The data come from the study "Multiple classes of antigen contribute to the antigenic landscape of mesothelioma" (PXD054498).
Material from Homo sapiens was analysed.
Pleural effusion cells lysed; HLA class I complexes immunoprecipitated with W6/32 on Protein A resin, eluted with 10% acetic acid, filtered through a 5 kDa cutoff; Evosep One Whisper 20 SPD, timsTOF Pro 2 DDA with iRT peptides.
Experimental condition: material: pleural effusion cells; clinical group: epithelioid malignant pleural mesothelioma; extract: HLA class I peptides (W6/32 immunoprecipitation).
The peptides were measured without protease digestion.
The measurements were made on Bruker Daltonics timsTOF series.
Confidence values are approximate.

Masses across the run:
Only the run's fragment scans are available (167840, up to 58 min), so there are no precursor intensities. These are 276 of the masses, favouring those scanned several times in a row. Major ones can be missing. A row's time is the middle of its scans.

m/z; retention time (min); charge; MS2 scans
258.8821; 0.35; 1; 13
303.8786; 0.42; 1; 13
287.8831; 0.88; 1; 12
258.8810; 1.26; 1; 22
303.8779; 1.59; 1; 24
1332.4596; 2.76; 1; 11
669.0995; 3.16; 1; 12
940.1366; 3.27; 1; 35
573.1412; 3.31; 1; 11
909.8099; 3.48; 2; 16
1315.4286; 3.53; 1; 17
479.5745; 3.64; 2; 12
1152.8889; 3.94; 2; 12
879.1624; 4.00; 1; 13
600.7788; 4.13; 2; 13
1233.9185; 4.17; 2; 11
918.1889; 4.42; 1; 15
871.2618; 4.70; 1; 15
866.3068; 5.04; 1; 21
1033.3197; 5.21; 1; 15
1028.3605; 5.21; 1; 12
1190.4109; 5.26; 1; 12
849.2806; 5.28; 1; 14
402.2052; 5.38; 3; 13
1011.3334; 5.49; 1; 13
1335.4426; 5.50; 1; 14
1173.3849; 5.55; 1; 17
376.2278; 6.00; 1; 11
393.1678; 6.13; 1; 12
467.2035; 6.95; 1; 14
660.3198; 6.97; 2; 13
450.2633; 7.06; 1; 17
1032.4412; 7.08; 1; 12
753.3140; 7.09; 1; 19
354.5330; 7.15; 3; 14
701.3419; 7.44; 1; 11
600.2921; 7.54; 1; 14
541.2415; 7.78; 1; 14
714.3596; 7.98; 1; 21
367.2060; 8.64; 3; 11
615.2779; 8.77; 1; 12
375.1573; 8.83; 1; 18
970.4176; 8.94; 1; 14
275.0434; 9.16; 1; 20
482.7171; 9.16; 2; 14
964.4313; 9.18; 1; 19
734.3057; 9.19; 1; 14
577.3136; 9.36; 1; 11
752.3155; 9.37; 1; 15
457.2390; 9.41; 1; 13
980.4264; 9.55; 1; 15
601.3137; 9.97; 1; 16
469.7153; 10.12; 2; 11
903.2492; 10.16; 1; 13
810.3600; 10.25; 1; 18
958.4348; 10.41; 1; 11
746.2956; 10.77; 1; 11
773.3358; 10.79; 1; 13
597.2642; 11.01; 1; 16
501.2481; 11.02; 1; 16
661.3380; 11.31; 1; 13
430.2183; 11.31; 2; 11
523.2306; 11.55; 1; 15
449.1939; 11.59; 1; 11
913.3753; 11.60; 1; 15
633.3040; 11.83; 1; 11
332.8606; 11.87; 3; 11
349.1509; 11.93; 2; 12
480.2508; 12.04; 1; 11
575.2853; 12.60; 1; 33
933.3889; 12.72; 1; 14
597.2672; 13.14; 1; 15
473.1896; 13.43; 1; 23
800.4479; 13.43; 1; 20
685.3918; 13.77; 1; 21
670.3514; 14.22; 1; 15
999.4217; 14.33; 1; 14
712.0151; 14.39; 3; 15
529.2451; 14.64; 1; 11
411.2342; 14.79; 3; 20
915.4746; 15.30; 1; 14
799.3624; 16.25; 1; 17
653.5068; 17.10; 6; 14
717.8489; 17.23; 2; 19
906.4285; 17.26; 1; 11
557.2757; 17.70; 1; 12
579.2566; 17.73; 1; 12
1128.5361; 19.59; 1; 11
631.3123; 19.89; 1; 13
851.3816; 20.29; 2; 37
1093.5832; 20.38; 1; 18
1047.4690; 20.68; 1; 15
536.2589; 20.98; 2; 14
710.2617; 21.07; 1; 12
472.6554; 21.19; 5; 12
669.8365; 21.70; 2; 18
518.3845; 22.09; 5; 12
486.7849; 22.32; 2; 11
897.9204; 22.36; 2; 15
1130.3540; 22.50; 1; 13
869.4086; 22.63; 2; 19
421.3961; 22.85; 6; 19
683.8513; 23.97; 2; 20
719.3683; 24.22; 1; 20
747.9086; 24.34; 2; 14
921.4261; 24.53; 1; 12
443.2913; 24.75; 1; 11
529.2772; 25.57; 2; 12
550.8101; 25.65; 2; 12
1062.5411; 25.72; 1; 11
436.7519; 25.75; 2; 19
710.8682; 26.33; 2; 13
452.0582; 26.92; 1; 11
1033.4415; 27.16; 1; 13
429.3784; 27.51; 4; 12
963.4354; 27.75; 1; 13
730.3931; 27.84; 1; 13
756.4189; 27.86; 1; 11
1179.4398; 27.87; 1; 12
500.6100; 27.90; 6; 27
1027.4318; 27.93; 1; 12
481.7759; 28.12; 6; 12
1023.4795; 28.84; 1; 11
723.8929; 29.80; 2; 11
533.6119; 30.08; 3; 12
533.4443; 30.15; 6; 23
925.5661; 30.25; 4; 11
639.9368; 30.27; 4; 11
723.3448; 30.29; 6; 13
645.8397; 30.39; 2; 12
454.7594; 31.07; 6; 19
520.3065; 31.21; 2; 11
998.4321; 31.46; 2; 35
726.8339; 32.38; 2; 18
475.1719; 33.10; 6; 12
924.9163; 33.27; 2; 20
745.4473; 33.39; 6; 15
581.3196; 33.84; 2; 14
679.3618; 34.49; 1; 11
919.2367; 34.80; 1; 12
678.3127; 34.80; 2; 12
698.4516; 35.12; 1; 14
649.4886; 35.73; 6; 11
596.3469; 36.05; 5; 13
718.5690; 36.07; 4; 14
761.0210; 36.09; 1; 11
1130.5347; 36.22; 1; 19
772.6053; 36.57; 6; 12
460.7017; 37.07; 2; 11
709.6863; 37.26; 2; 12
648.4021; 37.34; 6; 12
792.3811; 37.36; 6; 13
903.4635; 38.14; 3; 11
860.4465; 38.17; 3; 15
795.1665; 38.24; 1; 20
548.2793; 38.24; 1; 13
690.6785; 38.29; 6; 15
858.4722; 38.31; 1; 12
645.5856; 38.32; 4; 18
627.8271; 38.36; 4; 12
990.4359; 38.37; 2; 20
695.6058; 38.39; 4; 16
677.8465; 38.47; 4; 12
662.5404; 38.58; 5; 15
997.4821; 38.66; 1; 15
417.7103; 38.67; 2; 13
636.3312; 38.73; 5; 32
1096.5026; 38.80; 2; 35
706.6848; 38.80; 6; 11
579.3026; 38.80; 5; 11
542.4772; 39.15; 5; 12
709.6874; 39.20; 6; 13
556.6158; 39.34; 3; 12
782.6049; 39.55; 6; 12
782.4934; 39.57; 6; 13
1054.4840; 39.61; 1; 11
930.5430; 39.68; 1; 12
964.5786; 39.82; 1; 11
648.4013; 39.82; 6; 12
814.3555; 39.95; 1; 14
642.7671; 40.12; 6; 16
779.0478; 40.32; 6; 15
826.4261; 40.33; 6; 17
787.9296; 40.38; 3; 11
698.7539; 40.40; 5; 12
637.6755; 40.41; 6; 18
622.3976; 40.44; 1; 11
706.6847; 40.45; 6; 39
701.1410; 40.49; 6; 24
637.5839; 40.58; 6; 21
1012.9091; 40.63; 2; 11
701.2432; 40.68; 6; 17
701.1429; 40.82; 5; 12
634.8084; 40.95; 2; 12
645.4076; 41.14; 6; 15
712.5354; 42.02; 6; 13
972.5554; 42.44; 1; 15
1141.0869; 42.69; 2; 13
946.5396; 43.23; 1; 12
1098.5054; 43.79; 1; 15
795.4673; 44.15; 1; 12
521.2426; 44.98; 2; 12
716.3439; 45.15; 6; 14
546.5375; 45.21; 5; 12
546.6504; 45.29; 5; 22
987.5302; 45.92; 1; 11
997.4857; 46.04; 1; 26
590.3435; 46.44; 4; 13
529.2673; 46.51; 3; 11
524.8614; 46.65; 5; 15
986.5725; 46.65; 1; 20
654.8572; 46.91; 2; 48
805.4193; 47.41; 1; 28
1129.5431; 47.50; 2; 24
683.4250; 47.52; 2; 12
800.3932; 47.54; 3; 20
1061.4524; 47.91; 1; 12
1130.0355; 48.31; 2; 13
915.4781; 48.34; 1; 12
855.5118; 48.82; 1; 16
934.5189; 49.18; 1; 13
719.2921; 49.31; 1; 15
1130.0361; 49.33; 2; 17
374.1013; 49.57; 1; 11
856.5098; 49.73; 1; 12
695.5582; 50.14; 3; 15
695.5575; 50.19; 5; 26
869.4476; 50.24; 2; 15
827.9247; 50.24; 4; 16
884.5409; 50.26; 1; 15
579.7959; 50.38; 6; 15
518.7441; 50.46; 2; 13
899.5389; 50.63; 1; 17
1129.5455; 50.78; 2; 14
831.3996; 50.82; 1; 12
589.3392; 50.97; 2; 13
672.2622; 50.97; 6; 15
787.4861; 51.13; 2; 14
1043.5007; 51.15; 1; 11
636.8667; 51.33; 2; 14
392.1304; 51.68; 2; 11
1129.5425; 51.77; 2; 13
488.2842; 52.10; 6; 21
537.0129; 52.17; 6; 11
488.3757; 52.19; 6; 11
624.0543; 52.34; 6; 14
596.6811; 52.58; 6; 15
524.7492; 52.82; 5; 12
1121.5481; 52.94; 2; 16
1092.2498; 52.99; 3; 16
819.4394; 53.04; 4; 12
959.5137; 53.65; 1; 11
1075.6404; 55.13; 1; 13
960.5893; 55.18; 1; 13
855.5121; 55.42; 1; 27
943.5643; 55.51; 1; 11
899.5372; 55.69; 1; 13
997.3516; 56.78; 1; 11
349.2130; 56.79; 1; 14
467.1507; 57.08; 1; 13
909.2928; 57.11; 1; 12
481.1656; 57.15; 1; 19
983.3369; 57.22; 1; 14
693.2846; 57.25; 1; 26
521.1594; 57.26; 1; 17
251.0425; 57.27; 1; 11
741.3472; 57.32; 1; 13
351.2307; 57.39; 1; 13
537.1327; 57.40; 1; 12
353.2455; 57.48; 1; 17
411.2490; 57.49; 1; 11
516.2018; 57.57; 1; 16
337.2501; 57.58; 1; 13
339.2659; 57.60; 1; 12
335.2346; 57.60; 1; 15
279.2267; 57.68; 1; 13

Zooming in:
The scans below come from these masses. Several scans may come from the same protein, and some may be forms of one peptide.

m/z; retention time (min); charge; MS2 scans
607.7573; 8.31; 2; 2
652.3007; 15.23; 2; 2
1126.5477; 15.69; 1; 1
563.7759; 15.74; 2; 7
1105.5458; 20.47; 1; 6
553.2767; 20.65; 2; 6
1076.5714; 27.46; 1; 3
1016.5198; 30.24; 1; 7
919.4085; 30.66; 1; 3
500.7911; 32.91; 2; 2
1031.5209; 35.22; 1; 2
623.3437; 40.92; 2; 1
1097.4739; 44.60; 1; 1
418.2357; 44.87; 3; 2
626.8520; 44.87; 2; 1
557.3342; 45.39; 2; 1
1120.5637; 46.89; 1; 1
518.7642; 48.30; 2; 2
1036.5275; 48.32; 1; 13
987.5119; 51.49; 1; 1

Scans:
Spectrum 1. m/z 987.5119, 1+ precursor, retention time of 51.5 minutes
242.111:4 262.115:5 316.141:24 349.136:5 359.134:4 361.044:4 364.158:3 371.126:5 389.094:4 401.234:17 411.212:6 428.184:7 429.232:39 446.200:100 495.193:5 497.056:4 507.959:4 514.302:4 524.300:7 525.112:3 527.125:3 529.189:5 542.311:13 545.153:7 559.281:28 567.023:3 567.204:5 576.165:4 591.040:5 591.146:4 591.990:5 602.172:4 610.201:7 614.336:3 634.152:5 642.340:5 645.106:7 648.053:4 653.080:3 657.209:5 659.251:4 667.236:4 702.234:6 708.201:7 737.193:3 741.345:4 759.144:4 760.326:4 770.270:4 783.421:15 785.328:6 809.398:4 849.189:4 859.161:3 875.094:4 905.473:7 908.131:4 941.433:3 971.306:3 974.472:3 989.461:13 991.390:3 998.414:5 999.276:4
Top hit: TVDIIPSGW (near certain, 99%)
Peak labels:
m/z 262.115: y(2)
m/z 446.200: y(4)
m/z 559.281: y(5)
m/z 316.141: b(3)
m/z 429.232: b(4)
m/z 542.311: b(5)
m/z 783.421: b(8)
m/z 428.184: y(4)-18
m/z 411.212: b(4)-18
m/z 524.300: b(5)-18
m/z 401.234: a(4)
m/z 242.111: internal PSG

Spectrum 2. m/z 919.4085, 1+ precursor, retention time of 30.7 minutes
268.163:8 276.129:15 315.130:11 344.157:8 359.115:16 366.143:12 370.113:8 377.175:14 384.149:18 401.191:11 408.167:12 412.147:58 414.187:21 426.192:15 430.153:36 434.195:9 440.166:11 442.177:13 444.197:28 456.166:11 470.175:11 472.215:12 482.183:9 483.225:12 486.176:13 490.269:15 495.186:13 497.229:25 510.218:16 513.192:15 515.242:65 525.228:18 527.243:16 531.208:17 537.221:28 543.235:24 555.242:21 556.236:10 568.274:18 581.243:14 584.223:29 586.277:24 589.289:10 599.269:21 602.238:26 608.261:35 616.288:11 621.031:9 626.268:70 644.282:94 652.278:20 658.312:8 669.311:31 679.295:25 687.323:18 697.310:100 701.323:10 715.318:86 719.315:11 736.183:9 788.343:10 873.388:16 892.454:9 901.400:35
Top hit: AEGGDLTAW (near certain, 99%)
Peak labels:
m/z 276.129: y(2)
m/z 377.175: y(3)
m/z 490.269: y(4)
m/z 719.315: y(7)
m/z 315.130: b(4)
m/z 430.153: b(5)
m/z 543.235: b(6)
m/z 644.282: b(7)
m/z 715.318: b(8)
m/z 701.323: y(7)-18
m/z 412.147: b(5)-18
m/z 525.228: b(6)-18
m/z 626.268: b(7)-18
m/z 697.310: b(8)-18
m/z 515.242: a(6)
m/z 616.288: a(7)
m/z 687.323: a(8)
m/z 901.400: parent-18
m/z 359.115: internal EGGD

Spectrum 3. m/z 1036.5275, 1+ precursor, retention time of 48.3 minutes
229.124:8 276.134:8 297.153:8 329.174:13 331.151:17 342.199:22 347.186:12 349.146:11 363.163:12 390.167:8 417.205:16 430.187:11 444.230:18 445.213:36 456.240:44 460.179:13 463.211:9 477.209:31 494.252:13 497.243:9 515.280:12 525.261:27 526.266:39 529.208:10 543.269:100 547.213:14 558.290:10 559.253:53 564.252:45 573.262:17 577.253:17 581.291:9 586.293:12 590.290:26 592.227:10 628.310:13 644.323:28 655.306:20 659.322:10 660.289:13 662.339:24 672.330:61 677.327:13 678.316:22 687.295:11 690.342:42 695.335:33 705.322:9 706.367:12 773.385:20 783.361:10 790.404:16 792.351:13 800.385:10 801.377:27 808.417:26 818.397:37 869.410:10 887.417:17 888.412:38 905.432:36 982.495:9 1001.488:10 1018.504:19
Top hit: DIINSFQSI (near certain, 99%)
Peak labels:
m/z 347.186: y(3)
m/z 494.252: y(4)
m/z 581.291: y(5)
m/z 695.335: y(6)
m/z 808.417: y(7)
m/z 342.199: b(3)
m/z 456.240: b(4)
m/z 543.269: b(5)
m/z 690.342: b(6)
m/z 818.397: b(7)
m/z 905.432: b(8)
m/z 329.174: y(3)-18
m/z 564.252: y(5)-17
m/z 677.327: y(6)-18
m/z 678.316: y(6)-17
m/z 790.404: y(7)-18
m/z 525.261: b(5)-18
m/z 672.330: b(6)-18
m/z 800.385: b(7)-18
m/z 801.377: b(7)-17
m/z 887.417: b(8)-18
m/z 888.412: b(8)-17
m/z 515.280: a(5)
m/z 662.339: a(6)
m/z 1018.504: parent-18
m/z 276.134: internal FQ
m/z 349.146: internal NSF
m/z 363.163: internal SFQ
m/z 477.209: internal NSFQ

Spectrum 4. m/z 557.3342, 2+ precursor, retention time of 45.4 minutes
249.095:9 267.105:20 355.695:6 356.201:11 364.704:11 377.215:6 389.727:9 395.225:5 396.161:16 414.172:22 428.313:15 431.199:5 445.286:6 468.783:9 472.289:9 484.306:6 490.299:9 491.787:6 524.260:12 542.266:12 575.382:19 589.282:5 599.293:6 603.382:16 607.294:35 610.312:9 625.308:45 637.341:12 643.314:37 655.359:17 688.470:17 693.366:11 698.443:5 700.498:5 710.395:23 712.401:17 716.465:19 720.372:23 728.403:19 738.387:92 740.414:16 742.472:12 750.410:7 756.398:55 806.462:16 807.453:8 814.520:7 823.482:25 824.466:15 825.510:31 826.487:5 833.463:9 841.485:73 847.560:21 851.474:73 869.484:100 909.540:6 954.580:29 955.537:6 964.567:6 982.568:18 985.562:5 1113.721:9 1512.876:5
Top hit: EHFKTILLL (near certain, 99%)
Peak labels:
m/z 700.498: y(6)
m/z 847.560: y(7)
m/z 267.105: b(2)
m/z 414.172: b(3)
m/z 542.266: b(4)
m/z 643.314: b(5)
m/z 756.398: b(6)
m/z 869.484: b(7)
m/z 982.568: b(8)
m/z 491.787: b(8)^2
m/z 484.306: y(8)-17^2
m/z 249.095: b(2)-18
m/z 396.161: b(3)-18
m/z 524.260: b(4)-18
m/z 625.308: b(5)-18
m/z 738.387: b(6)-18
m/z 851.474: b(7)-18
m/z 964.567: b(8)-18
m/z 728.403: a(6)
m/z 841.485: a(7)
m/z 954.580: a(8)
m/z 377.215: internal FKT
m/z 490.299: internal FKTI

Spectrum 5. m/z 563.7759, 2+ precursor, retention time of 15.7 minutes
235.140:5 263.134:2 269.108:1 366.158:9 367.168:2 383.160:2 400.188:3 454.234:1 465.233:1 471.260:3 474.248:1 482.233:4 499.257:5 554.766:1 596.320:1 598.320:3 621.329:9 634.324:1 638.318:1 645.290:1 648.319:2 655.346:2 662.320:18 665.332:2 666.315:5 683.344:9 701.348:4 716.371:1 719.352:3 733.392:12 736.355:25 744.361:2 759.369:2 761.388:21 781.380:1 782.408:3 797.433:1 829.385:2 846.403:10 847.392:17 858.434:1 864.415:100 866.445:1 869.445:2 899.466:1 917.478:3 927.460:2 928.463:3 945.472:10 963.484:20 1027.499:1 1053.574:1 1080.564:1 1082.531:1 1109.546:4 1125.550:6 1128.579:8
Top hit: YVQDRVPSY (near certain, 99%)
Peak labels:
m/z 269.108: y(2)
m/z 366.158: y(3)
m/z 465.233: y(4)
m/z 621.329: y(5)
m/z 736.355: y(6)
m/z 864.415: y(7)
m/z 963.484: y(8)
m/z 482.233: y(8)^2
m/z 263.134: b(2)
m/z 662.320: b(5)
m/z 761.388: b(6)
m/z 858.434: b(7)
m/z 945.472: b(8)
m/z 846.403: y(7)-18
m/z 847.392: y(7)-17
m/z 645.290: b(5)-17
m/z 744.361: b(6)-17
m/z 927.460: b(8)-18
m/z 928.463: b(8)-17
m/z 235.140: a(2)
m/z 634.324: a(5)
m/z 733.392: a(6)
m/z 917.478: a(8)
m/z 554.766: parent-18^2
m/z 400.188: internal QDR
m/z 499.257: internal VQDR
m/z 367.168: y(3) isotope

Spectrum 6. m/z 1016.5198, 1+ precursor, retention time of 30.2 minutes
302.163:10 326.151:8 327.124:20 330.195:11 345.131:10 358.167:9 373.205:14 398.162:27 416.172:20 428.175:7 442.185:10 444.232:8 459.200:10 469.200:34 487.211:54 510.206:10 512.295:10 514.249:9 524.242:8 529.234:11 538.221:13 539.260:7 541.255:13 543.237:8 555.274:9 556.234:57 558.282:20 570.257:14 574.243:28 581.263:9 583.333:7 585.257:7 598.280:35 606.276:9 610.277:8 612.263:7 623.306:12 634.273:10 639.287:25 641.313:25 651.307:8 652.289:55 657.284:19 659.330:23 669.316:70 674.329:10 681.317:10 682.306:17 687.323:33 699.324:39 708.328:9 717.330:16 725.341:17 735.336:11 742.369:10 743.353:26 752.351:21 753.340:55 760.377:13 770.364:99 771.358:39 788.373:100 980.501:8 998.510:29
Top hit: ETNAASLTPL (near certain, 99%)
Peak labels:
m/z 330.195: y(3)
m/z 345.131: b(3)
m/z 416.172: b(4)
m/z 487.211: b(5)
m/z 574.243: b(6)
m/z 687.323: b(7)
m/z 788.373: b(8)
m/z 512.295: y(5)-18
m/z 583.333: y(6)-18
m/z 469.200: b(5)-18
m/z 556.234: b(6)-18
m/z 669.316: b(7)-18
m/z 770.364: b(8)-18
m/z 771.358: b(8)-17
m/z 659.330: a(7)
m/z 760.377: a(8)
m/z 998.510: parent-18
m/z 302.163: internal SLT
m/z 358.167: internal TNAA
m/z 373.205: internal ASLT

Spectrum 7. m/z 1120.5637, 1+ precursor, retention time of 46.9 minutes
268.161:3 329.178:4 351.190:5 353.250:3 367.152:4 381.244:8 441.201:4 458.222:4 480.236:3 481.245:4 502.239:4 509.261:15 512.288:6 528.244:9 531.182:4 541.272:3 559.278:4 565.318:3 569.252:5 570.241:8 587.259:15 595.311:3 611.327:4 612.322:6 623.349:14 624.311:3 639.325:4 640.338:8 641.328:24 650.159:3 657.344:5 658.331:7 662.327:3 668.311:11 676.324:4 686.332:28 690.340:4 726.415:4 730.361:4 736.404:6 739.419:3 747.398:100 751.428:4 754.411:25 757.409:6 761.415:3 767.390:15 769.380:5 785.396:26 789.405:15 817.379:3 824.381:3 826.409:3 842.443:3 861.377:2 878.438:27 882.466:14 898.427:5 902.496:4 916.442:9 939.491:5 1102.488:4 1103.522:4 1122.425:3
Top hit: EIMPGLIQGY (near certain, 99%)
Peak labels:
m/z 747.398: y(7)
m/z 878.438: y(8)
m/z 528.244: b(5)
m/z 641.328: b(6)
m/z 754.411: b(7)
m/z 882.466: b(8)
m/z 939.491: b(9)
m/z 736.404: b(7)-18
m/z 726.415: a(7)
m/z 268.161: internal PGL
m/z 381.244: internal PGLI
Probable co-eluting peptide: QTVEEVVMW/1 at m/z 1120.53, with b(3) 329.178, b(4) 458.222, b(5) 587.259, b(6) 686.332, b(7) 785.396, b(8) 916.442

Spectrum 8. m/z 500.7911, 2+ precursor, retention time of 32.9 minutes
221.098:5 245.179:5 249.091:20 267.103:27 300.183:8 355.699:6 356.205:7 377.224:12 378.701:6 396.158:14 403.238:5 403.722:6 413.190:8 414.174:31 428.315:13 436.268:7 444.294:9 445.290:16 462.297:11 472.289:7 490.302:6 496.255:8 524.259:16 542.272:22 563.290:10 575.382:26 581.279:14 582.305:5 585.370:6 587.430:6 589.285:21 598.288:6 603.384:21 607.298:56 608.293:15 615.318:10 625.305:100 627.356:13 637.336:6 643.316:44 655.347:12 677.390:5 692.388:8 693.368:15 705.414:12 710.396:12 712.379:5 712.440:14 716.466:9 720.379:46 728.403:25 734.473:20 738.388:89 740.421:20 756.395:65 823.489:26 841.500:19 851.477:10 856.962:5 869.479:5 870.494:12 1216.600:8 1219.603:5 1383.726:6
Compared with scan 4, the neutral mass is about 113.09 Da lighter. Recurring here: that scan's b(2), b(3), b(4), b(5), b(6) and b(7). Moved by the same mass: scan 4's y(7) to 734.473 (y(6) here).
Top hit: EHFKTILL (near certain, 99%)
Peak labels:
m/z 245.179: y(2)
m/z 734.473: y(6)
m/z 436.268: y(7)^2
m/z 267.103: b(2)
m/z 414.174: b(3)
m/z 542.272: b(4)
m/z 643.316: b(5)
m/z 756.395: b(6)
m/z 378.701: b(6)^2
m/z 869.479: b(7)
m/z 716.466: y(6)-18
m/z 249.091: b(2)-18
m/z 396.158: b(3)-18
m/z 524.259: b(4)-18
m/z 625.305: b(5)-18
m/z 738.388: b(6)-18
m/z 851.477: b(7)-18
m/z 615.318: a(5)
m/z 728.403: a(6)
m/z 490.302: internal FKTI

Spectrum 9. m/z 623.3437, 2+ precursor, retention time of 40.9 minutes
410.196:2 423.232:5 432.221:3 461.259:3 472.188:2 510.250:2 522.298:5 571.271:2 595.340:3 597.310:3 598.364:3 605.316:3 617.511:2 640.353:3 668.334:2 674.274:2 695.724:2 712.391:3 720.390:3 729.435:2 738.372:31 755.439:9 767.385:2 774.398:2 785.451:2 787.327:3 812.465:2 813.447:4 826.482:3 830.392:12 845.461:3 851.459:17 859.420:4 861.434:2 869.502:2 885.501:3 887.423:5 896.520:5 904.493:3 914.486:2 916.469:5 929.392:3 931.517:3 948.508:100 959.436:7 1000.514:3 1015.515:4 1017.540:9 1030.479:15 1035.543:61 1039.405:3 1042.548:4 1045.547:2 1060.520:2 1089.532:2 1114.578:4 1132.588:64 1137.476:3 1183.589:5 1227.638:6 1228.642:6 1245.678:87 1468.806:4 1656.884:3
Top hit: IPSPIDTVFTR (near certain, 99%)
Peak labels:
m/z 423.232: y(3)
m/z 522.298: y(4)
m/z 738.372: y(6)
m/z 851.459: y(7)
m/z 948.508: y(8)
m/z 1035.543: y(9)
m/z 1132.588: y(10)
m/z 1017.540: y(9)-18
m/z 1114.578: y(10)-18
m/z 605.316: b(6)-18
m/z 1245.678: parent
m/z 510.250: internal PSPID

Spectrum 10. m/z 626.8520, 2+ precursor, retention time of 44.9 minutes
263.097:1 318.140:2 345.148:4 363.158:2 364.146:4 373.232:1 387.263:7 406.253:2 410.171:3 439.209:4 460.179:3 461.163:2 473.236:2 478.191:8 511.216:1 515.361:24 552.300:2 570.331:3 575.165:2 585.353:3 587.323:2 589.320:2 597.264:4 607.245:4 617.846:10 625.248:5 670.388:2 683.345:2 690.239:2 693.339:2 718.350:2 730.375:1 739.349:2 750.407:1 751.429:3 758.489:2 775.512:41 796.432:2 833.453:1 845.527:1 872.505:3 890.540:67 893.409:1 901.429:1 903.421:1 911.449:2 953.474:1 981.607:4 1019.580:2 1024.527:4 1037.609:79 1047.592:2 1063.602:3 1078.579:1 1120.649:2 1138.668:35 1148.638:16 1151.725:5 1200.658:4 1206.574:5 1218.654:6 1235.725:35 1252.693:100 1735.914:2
Top hit: NTFDFIKVLR (near certain, 99%)
Peak labels:
m/z 387.263: y(3)
m/z 515.361: y(4)
m/z 775.512: y(6)
m/z 890.540: y(7)
m/z 1037.609: y(8)
m/z 1138.668: y(9)
m/z 363.158: b(3)
m/z 478.191: b(4)
m/z 625.248: b(5)
m/z 1078.579: b(9)
m/z 758.489: y(6)-17
m/z 872.505: y(7)-18
m/z 1019.580: y(8)-18
m/z 1120.649: y(9)-18
m/z 345.148: b(3)-18
m/z 460.179: b(4)-18
m/z 461.163: b(4)-17
m/z 607.245: b(5)-18
m/z 597.264: a(5)
m/z 617.846: parent-18^2
m/z 1252.693: parent
m/z 263.097: internal FD
m/z 364.146: internal TFD
m/z 410.171: internal FDF
m/z 511.216: internal TFDF

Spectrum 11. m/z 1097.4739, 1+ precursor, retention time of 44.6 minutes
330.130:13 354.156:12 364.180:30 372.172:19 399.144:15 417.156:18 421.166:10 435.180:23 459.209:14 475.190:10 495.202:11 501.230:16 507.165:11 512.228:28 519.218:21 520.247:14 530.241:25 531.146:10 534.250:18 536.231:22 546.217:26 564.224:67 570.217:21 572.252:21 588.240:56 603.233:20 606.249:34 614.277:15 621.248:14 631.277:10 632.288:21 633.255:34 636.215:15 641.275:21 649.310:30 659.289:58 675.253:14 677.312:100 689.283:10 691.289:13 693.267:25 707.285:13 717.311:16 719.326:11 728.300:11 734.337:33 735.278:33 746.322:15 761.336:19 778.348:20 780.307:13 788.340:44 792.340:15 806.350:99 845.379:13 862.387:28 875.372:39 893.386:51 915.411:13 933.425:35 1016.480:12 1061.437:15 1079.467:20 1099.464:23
Top hit: FSAEELESW (near certain, 99%)
Peak labels:
m/z 421.166: y(3)
m/z 534.250: y(4)
m/z 792.340: y(6)
m/z 435.180: b(4)
m/z 564.224: b(5)
m/z 677.312: b(6)
m/z 806.350: b(7)
m/z 893.386: b(8)
m/z 845.379: y(7)-18
m/z 546.217: b(5)-18
m/z 659.289: b(6)-18
m/z 788.340: b(7)-18
m/z 875.372: b(8)-18
m/z 536.231: a(5)
m/z 649.310: a(6)
m/z 778.348: a(7)
m/z 1079.467: parent-18
m/z 330.130: internal AEE
m/z 372.172: internal EEL
m/z 417.156: internal SAEE
m/z 459.209: internal ELES

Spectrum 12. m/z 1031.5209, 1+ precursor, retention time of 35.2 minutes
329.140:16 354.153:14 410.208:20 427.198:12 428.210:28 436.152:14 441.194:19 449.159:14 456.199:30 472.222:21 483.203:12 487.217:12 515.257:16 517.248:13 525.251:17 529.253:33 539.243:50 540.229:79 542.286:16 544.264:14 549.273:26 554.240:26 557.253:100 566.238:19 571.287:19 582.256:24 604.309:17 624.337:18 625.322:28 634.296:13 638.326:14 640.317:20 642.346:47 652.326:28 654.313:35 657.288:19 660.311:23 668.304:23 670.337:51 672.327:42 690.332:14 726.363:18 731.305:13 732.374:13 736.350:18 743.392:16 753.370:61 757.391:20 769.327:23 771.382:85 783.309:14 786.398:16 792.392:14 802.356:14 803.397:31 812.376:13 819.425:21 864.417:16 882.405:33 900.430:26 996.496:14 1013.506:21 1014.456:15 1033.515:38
Top hit: EVAQELTEL (very likely, 85%); or TTPQELTLE (long shot, 10%)
Peak labels (best match):
m/z 604.309: y(5)
m/z 732.374: y(6)
m/z 803.397: y(7)
m/z 428.210: b(4)
m/z 557.253: b(5)
m/z 670.337: b(6)
m/z 771.382: b(7)
m/z 900.430: b(8)
m/z 539.243: b(5)-18
m/z 540.229: b(5)-17
m/z 652.326: b(6)-18
m/z 753.370: b(7)-18
m/z 882.405: b(8)-18
m/z 529.253: a(5)
m/z 642.346: a(6)
m/z 743.392: a(7)
m/z 1013.506: parent-18
m/z 329.140: internal AQE

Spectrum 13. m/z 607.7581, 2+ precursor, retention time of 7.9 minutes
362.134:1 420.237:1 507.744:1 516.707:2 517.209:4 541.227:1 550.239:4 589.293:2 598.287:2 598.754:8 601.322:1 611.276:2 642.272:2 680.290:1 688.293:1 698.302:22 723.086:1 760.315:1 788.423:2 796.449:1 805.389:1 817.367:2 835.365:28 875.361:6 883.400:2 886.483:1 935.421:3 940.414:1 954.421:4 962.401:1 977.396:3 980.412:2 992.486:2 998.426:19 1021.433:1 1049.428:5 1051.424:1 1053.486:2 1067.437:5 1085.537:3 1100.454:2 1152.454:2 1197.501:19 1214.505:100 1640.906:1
Top hit: DTYHSRDSSF (near certain, 99%)
Peak labels:
m/z 611.276: y(5)
m/z 698.302: y(6)
m/z 835.365: y(7)
m/z 998.426: y(8)
m/z 550.239: y(9)^2
m/z 517.209: b(4)
m/z 760.315: b(6)
m/z 875.361: b(7)
m/z 962.401: b(8)
m/z 1049.428: b(9)
m/z 680.290: y(6)-18
m/z 817.367: y(7)-18
m/z 980.412: y(8)-18
m/z 541.227: y(9)-18^2
m/z 362.134: b(3)-18
m/z 516.707: b(9)-17^2
m/z 1021.433: a(9)
m/z 598.754: parent-18^2
m/z 1214.505: parent

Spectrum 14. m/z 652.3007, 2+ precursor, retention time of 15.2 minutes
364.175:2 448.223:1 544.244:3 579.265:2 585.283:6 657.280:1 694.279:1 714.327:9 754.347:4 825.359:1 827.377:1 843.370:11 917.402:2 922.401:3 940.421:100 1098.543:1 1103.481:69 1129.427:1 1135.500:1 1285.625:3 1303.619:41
Top hit: TVYPEEHSRW (near certain, 99%)
Peak labels:
m/z 448.223: y(3)
m/z 585.283: y(4)
m/z 714.327: y(5)
m/z 843.370: y(6)
m/z 940.421: y(7)
m/z 1103.481: y(8)
m/z 825.359: y(6)-18
m/z 922.401: y(7)-18

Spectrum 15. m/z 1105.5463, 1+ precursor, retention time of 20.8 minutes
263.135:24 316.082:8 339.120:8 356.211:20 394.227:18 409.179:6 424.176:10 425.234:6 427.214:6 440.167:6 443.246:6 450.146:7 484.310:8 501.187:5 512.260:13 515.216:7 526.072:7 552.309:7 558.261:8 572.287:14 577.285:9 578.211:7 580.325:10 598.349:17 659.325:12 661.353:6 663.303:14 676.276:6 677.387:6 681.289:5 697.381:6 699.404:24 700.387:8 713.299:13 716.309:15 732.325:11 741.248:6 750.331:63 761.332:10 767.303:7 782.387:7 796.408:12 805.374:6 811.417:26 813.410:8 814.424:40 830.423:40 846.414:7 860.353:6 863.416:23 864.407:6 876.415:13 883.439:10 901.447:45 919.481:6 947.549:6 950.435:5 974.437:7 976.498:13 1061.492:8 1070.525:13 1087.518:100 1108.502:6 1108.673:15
Top hit: EIIKNTDSW (near certain, 99%)
Peak labels:
m/z 750.331: y(6)
m/z 863.416: y(7)
m/z 976.498: y(8)
m/z 356.211: b(3)
m/z 484.310: b(4)
m/z 598.349: b(5)
m/z 699.404: b(6)
m/z 814.424: b(7)
m/z 901.447: b(8)
m/z 732.325: y(6)-18
m/z 580.325: b(5)-18
m/z 796.408: b(7)-18
m/z 883.439: b(8)-18
m/z 1087.518: parent-18
m/z 864.407: y(7) isotope

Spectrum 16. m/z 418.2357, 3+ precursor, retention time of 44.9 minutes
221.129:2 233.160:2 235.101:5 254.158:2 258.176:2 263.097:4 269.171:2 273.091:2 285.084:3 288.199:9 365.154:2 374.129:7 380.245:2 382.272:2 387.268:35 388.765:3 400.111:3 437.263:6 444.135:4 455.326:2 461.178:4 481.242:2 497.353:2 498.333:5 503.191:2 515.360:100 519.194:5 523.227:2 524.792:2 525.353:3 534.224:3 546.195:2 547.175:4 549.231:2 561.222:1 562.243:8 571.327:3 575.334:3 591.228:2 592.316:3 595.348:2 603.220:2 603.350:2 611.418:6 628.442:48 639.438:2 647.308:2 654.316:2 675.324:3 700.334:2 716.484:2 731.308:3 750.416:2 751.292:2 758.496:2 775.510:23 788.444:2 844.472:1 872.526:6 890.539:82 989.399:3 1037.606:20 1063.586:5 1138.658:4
Same neutral mass as scan 10, in a different charge state and at about the same time. Shared peaks include that scan's y(3), y(4), y(6), y(7), y(8) and y(9).
Top hit: NTFDFIKVLR (near certain, 99%)
Peak labels:
m/z 288.199: y(2)
m/z 387.268: y(3)
m/z 515.360: y(4)
m/z 628.442: y(5)
m/z 775.510: y(6)
m/z 890.539: y(7)
m/z 1037.606: y(8)
m/z 1138.658: y(9)
m/z 497.353: y(4)-18
m/z 498.333: y(4)-17
m/z 611.418: y(5)-17
m/z 758.496: y(6)-17
m/z 872.526: y(7)-18
m/z 437.263: y(7)-17^2
m/z 235.101: internal FD-28
m/z 263.097: internal FD

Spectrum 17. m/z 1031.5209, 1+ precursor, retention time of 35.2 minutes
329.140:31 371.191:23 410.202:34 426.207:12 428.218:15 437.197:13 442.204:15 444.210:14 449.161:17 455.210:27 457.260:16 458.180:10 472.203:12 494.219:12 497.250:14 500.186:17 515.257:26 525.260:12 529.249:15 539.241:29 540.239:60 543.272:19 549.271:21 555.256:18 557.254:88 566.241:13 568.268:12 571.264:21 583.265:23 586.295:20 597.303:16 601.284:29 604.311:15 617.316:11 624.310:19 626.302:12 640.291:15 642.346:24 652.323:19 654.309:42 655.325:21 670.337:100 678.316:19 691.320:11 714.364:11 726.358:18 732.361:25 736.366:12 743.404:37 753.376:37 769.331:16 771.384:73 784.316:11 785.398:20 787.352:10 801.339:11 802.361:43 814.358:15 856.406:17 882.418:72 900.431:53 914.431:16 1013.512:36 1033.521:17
Same precursor as scan 12 and at about the same time. Recurring here: scan 12's b(4), b(5), b(6), b(7), b(8), y(5) and y(6).
Top hit: EVAQELTEL (near certain, 98%)
Peak labels:
m/z 604.311: y(5)
m/z 732.361: y(6)
m/z 428.218: b(4)
m/z 557.254: b(5)
m/z 670.337: b(6)
m/z 771.384: b(7)
m/z 900.431: b(8)
m/z 457.260: y(4)-18
m/z 586.295: y(5)-18
m/z 714.364: y(6)-18
m/z 785.398: y(7)-18
m/z 410.202: b(4)-18
m/z 539.241: b(5)-18
m/z 540.239: b(5)-17
m/z 652.323: b(6)-18
m/z 753.376: b(7)-18
m/z 882.418: b(8)-18
m/z 642.346: a(6)
m/z 1013.512: parent-18
m/z 329.140: internal AQE
m/z 371.191: internal QEL

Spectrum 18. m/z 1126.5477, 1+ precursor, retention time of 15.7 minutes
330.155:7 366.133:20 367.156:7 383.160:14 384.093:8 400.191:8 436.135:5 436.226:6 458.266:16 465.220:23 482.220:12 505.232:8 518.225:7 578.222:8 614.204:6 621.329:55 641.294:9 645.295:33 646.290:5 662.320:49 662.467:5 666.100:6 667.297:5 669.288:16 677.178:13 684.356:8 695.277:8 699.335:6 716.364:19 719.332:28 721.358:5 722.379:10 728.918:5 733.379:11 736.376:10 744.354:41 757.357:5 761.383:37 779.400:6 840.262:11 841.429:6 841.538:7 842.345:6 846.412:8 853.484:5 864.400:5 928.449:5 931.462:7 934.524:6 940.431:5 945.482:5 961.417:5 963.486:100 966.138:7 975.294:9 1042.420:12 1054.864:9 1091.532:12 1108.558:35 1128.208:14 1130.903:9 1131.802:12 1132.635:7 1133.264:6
Same neutral mass as scan 5, at another charge and at about the same time. Shared peaks include scan 5's b(5), b(6), b(8), y(5), y(7) and y(8).
Top hit: YVQDRVPSY (near certain, 99%)
Peak labels:
m/z 465.220: y(4)
m/z 621.329: y(5)
m/z 736.376: y(6)
m/z 864.400: y(7)
m/z 963.486: y(8)
m/z 662.320: b(5)
m/z 761.383: b(6)
m/z 945.482: b(8)
m/z 719.332: y(6)-17
m/z 846.412: y(7)-18
m/z 645.295: b(5)-17
m/z 744.354: b(6)-17
m/z 841.429: b(7)-17
m/z 928.449: b(8)-17
m/z 1108.558: parent-18
m/z 400.191: internal QDR
m/z 646.290: b(5)-17 isotope

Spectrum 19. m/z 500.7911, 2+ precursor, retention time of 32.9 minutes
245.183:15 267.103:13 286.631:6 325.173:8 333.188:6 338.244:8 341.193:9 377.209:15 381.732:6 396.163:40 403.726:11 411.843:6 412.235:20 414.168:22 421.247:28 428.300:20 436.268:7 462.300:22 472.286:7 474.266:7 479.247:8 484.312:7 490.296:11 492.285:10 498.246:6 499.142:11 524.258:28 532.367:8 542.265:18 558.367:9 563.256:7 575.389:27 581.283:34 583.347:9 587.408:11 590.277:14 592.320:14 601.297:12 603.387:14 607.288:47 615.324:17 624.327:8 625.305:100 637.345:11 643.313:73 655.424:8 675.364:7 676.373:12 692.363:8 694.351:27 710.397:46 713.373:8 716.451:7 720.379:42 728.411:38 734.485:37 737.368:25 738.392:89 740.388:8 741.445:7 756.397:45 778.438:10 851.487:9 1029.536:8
The same precursor as scan 8 and at about the same time. Recurring here: that scan's b(2), b(3), b(4), b(5), b(6), y(2), y(6) and y(7)^2.
Top hit: EHFKTILL (near certain, 99%)
Peak labels:
m/z 245.183: y(2)
m/z 587.408: y(5)
m/z 734.485: y(6)
m/z 436.268: y(7)^2
m/z 267.103: b(2)
m/z 414.168: b(3)
m/z 542.265: b(4)
m/z 643.313: b(5)
m/z 756.397: b(6)
m/z 716.451: y(6)-18
m/z 396.163: b(3)-18
m/z 524.258: b(4)-18
m/z 625.305: b(5)-18
m/z 738.392: b(6)-18
m/z 615.324: a(5)
m/z 492.285: parent-17^2
m/z 377.209: internal FKT
m/z 490.296: internal FKTI

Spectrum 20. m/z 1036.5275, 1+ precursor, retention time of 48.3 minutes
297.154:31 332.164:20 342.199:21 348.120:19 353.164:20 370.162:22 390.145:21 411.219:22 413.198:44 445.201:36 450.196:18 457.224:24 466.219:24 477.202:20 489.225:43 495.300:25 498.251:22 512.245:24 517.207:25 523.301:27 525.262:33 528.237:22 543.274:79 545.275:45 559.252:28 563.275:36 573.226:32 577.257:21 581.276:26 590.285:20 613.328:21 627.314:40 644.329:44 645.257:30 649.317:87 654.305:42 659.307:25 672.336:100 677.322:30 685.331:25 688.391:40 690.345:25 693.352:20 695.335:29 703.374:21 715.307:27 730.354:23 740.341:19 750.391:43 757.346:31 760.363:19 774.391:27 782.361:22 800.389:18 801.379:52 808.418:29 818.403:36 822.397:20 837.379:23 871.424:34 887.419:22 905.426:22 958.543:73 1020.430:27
Same precursor as scan 3 and at about the same time. Shared peaks include that scan's b(3), b(5), b(6), b(7), b(8), y(6) and y(7).
Top hit: DIINSFQSI (near certain, 99%)
Peak labels:
m/z 695.335: y(6)
m/z 808.418: y(7)
m/z 342.199: b(3)
m/z 543.274: b(5)
m/z 690.345: b(6)
m/z 818.403: b(7)
m/z 905.426: b(8)
m/z 563.275: y(5)-18
m/z 677.322: y(6)-18
m/z 525.262: b(5)-18
m/z 672.336: b(6)-18
m/z 800.389: b(7)-18
m/z 801.379: b(7)-17
m/z 887.419: b(8)-18
m/z 450.196: internal SFQS
m/z 477.202: internal NSFQ

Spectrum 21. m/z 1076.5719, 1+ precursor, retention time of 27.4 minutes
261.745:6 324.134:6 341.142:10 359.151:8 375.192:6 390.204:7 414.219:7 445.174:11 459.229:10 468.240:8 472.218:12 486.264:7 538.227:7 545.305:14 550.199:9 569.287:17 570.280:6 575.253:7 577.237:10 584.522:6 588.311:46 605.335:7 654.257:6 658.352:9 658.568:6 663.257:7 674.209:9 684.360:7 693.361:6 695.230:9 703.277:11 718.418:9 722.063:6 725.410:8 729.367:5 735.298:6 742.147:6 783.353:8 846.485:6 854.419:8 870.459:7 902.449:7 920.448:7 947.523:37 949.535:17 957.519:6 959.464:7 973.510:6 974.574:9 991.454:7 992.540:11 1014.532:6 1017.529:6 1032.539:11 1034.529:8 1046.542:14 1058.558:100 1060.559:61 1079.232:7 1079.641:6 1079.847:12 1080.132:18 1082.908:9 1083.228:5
Top hit: ETQLPVSFR (near certain, 99%)
Peak labels:
m/z 605.335: y(5)
m/z 718.418: y(6)
m/z 947.523: y(8)
m/z 359.151: b(3)
m/z 569.287: b(5)
m/z 902.449: b(8)
m/z 588.311: y(5)-17
m/z 1058.558: parent-18

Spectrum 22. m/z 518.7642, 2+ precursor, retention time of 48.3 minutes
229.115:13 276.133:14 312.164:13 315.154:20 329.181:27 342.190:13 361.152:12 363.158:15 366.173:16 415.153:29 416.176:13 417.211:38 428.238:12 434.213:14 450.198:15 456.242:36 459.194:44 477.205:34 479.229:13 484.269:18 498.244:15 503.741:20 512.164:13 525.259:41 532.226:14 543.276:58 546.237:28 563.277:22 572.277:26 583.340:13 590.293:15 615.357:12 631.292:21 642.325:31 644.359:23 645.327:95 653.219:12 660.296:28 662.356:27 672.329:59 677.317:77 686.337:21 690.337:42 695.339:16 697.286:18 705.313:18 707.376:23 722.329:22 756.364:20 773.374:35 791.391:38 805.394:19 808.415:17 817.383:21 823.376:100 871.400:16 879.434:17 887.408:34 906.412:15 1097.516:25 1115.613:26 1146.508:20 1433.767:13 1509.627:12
The same neutral mass as scan 3, at another charge and at about the same time. The peaks in common include that scan's b(3), b(4), b(5), b(6), y(6) and y(7).
Top hit: DIINSFQSI (near certain, 98%)
Peak labels:
m/z 695.339: y(6)
m/z 808.415: y(7)
m/z 229.115: b(2)
m/z 342.190: b(3)
m/z 456.242: b(4)
m/z 543.276: b(5)
m/z 690.337: b(6)
m/z 329.181: y(3)-18
m/z 563.277: y(5)-18
m/z 677.317: y(6)-18
m/z 791.391: y(7)-17
m/z 525.259: b(5)-18
m/z 672.329: b(6)-18
m/z 887.408: b(8)-18
m/z 363.158: internal SFQ
m/z 450.198: internal SFQS
m/z 477.205: internal NSFQ

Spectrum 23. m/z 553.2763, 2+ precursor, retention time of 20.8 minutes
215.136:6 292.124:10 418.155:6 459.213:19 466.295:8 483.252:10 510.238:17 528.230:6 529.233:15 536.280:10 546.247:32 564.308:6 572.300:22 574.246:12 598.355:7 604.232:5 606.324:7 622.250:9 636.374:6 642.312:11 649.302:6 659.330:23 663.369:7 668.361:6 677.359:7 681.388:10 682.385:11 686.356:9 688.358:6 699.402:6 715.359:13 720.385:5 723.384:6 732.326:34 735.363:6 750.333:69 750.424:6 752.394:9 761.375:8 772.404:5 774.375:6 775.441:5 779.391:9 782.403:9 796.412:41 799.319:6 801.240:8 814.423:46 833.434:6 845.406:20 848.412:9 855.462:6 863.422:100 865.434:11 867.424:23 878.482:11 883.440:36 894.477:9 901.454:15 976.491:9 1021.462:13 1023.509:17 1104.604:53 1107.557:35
The same neutral mass as scan 15, at another charge and at about the same time. Shared peaks include that scan's b(5), b(6), b(7), b(8), y(6), y(7) and y(8).
Top hit: EIIKNTDSW (near certain, 99%)
Peak labels:
m/z 292.124: y(2)
m/z 622.250: y(5)
m/z 750.333: y(6)
m/z 863.422: y(7)
m/z 976.491: y(8)
m/z 598.355: b(5)
m/z 699.402: b(6)
m/z 814.423: b(7)
m/z 901.454: b(8)
m/z 604.232: y(5)-18
m/z 732.326: y(6)-18
m/z 845.406: y(7)-18
m/z 466.295: b(4)-18
m/z 681.388: b(6)-18
m/z 682.385: b(6)-17
m/z 796.412: b(7)-18
m/z 883.440: b(8)-18
m/z 215.136: a(2)
m/z 418.155: internal NTDS
m/z 459.213: internal KNTD

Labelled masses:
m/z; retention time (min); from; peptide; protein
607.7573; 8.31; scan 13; DTYHSRDSSF; MARCHF7
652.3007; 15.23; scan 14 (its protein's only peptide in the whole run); TVYPEEHSRW; RSRP1 (rests on one peptide)
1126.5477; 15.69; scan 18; YVQDRVPSY; MARCHF7
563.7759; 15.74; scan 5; YVQDRVPSY; MARCHF7
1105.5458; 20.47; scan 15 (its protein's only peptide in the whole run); EIIKNTDSW; DROSHA (rests on one peptide)
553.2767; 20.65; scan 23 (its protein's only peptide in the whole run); EIIKNTDSW; DROSHA (rests on one peptide)
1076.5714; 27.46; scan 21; ETQLPVSFR; SNRNP200
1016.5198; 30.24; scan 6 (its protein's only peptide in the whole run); ETNAASLTPL; NREP (rests on one peptide)
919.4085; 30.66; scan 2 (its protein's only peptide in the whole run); AEGGDLTAW; WDR53 (rests on one peptide)
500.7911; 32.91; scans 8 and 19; EHFKTILL; CLASP2 (or a close relative)
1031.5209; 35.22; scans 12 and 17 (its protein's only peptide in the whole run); EVAQELTEL; RNF135 (rests on one peptide)
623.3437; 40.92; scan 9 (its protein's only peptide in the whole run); IPSPIDTVFTR; PRG4 (rests on one peptide)
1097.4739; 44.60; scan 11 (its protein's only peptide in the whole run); FSAEELESW; GPAT4 (rests on one peptide)
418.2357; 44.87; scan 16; NTFDFIKVLR; SNRNP200
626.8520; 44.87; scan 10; NTFDFIKVLR; SNRNP200
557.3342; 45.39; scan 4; EHFKTILLL; CLASP2 (or a close relative)
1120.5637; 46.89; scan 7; EIMPGLIQGY; CLASP2
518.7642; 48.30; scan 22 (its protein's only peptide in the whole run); DIINSFQSI; GTF2H1 (rests on one peptide)
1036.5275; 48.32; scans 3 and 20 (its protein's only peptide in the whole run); DIINSFQSI; GTF2H1 (rests on one peptide)
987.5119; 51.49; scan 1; TVDIIPSGW; MARCHF7

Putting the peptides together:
- Scans 1, 5, 13 and 18: 3 peptides of E3 ubiquitin-protein ligase MARCHF7 (MARCHF7, Q9H992). These scans cover residues 35-44, 172-180 and 503-511 of its 704 residues.
- Scans 4, 7, 8 and 19: 3 peptides of CLIP-associating protein 2 (CLASP2, O75122). These scans cover residues 1098-1106 and 1220-1229 of its 1294 residues. 2 of the peptides could also come from a close relative.
- Scans 10, 16 and 21: 2 peptides of U5 small nuclear ribonucleoprotein 200 kDa helicase (SNRNP200, O75643). These scans cover residues 313-322 and 1279-1287 of its 2136 residues.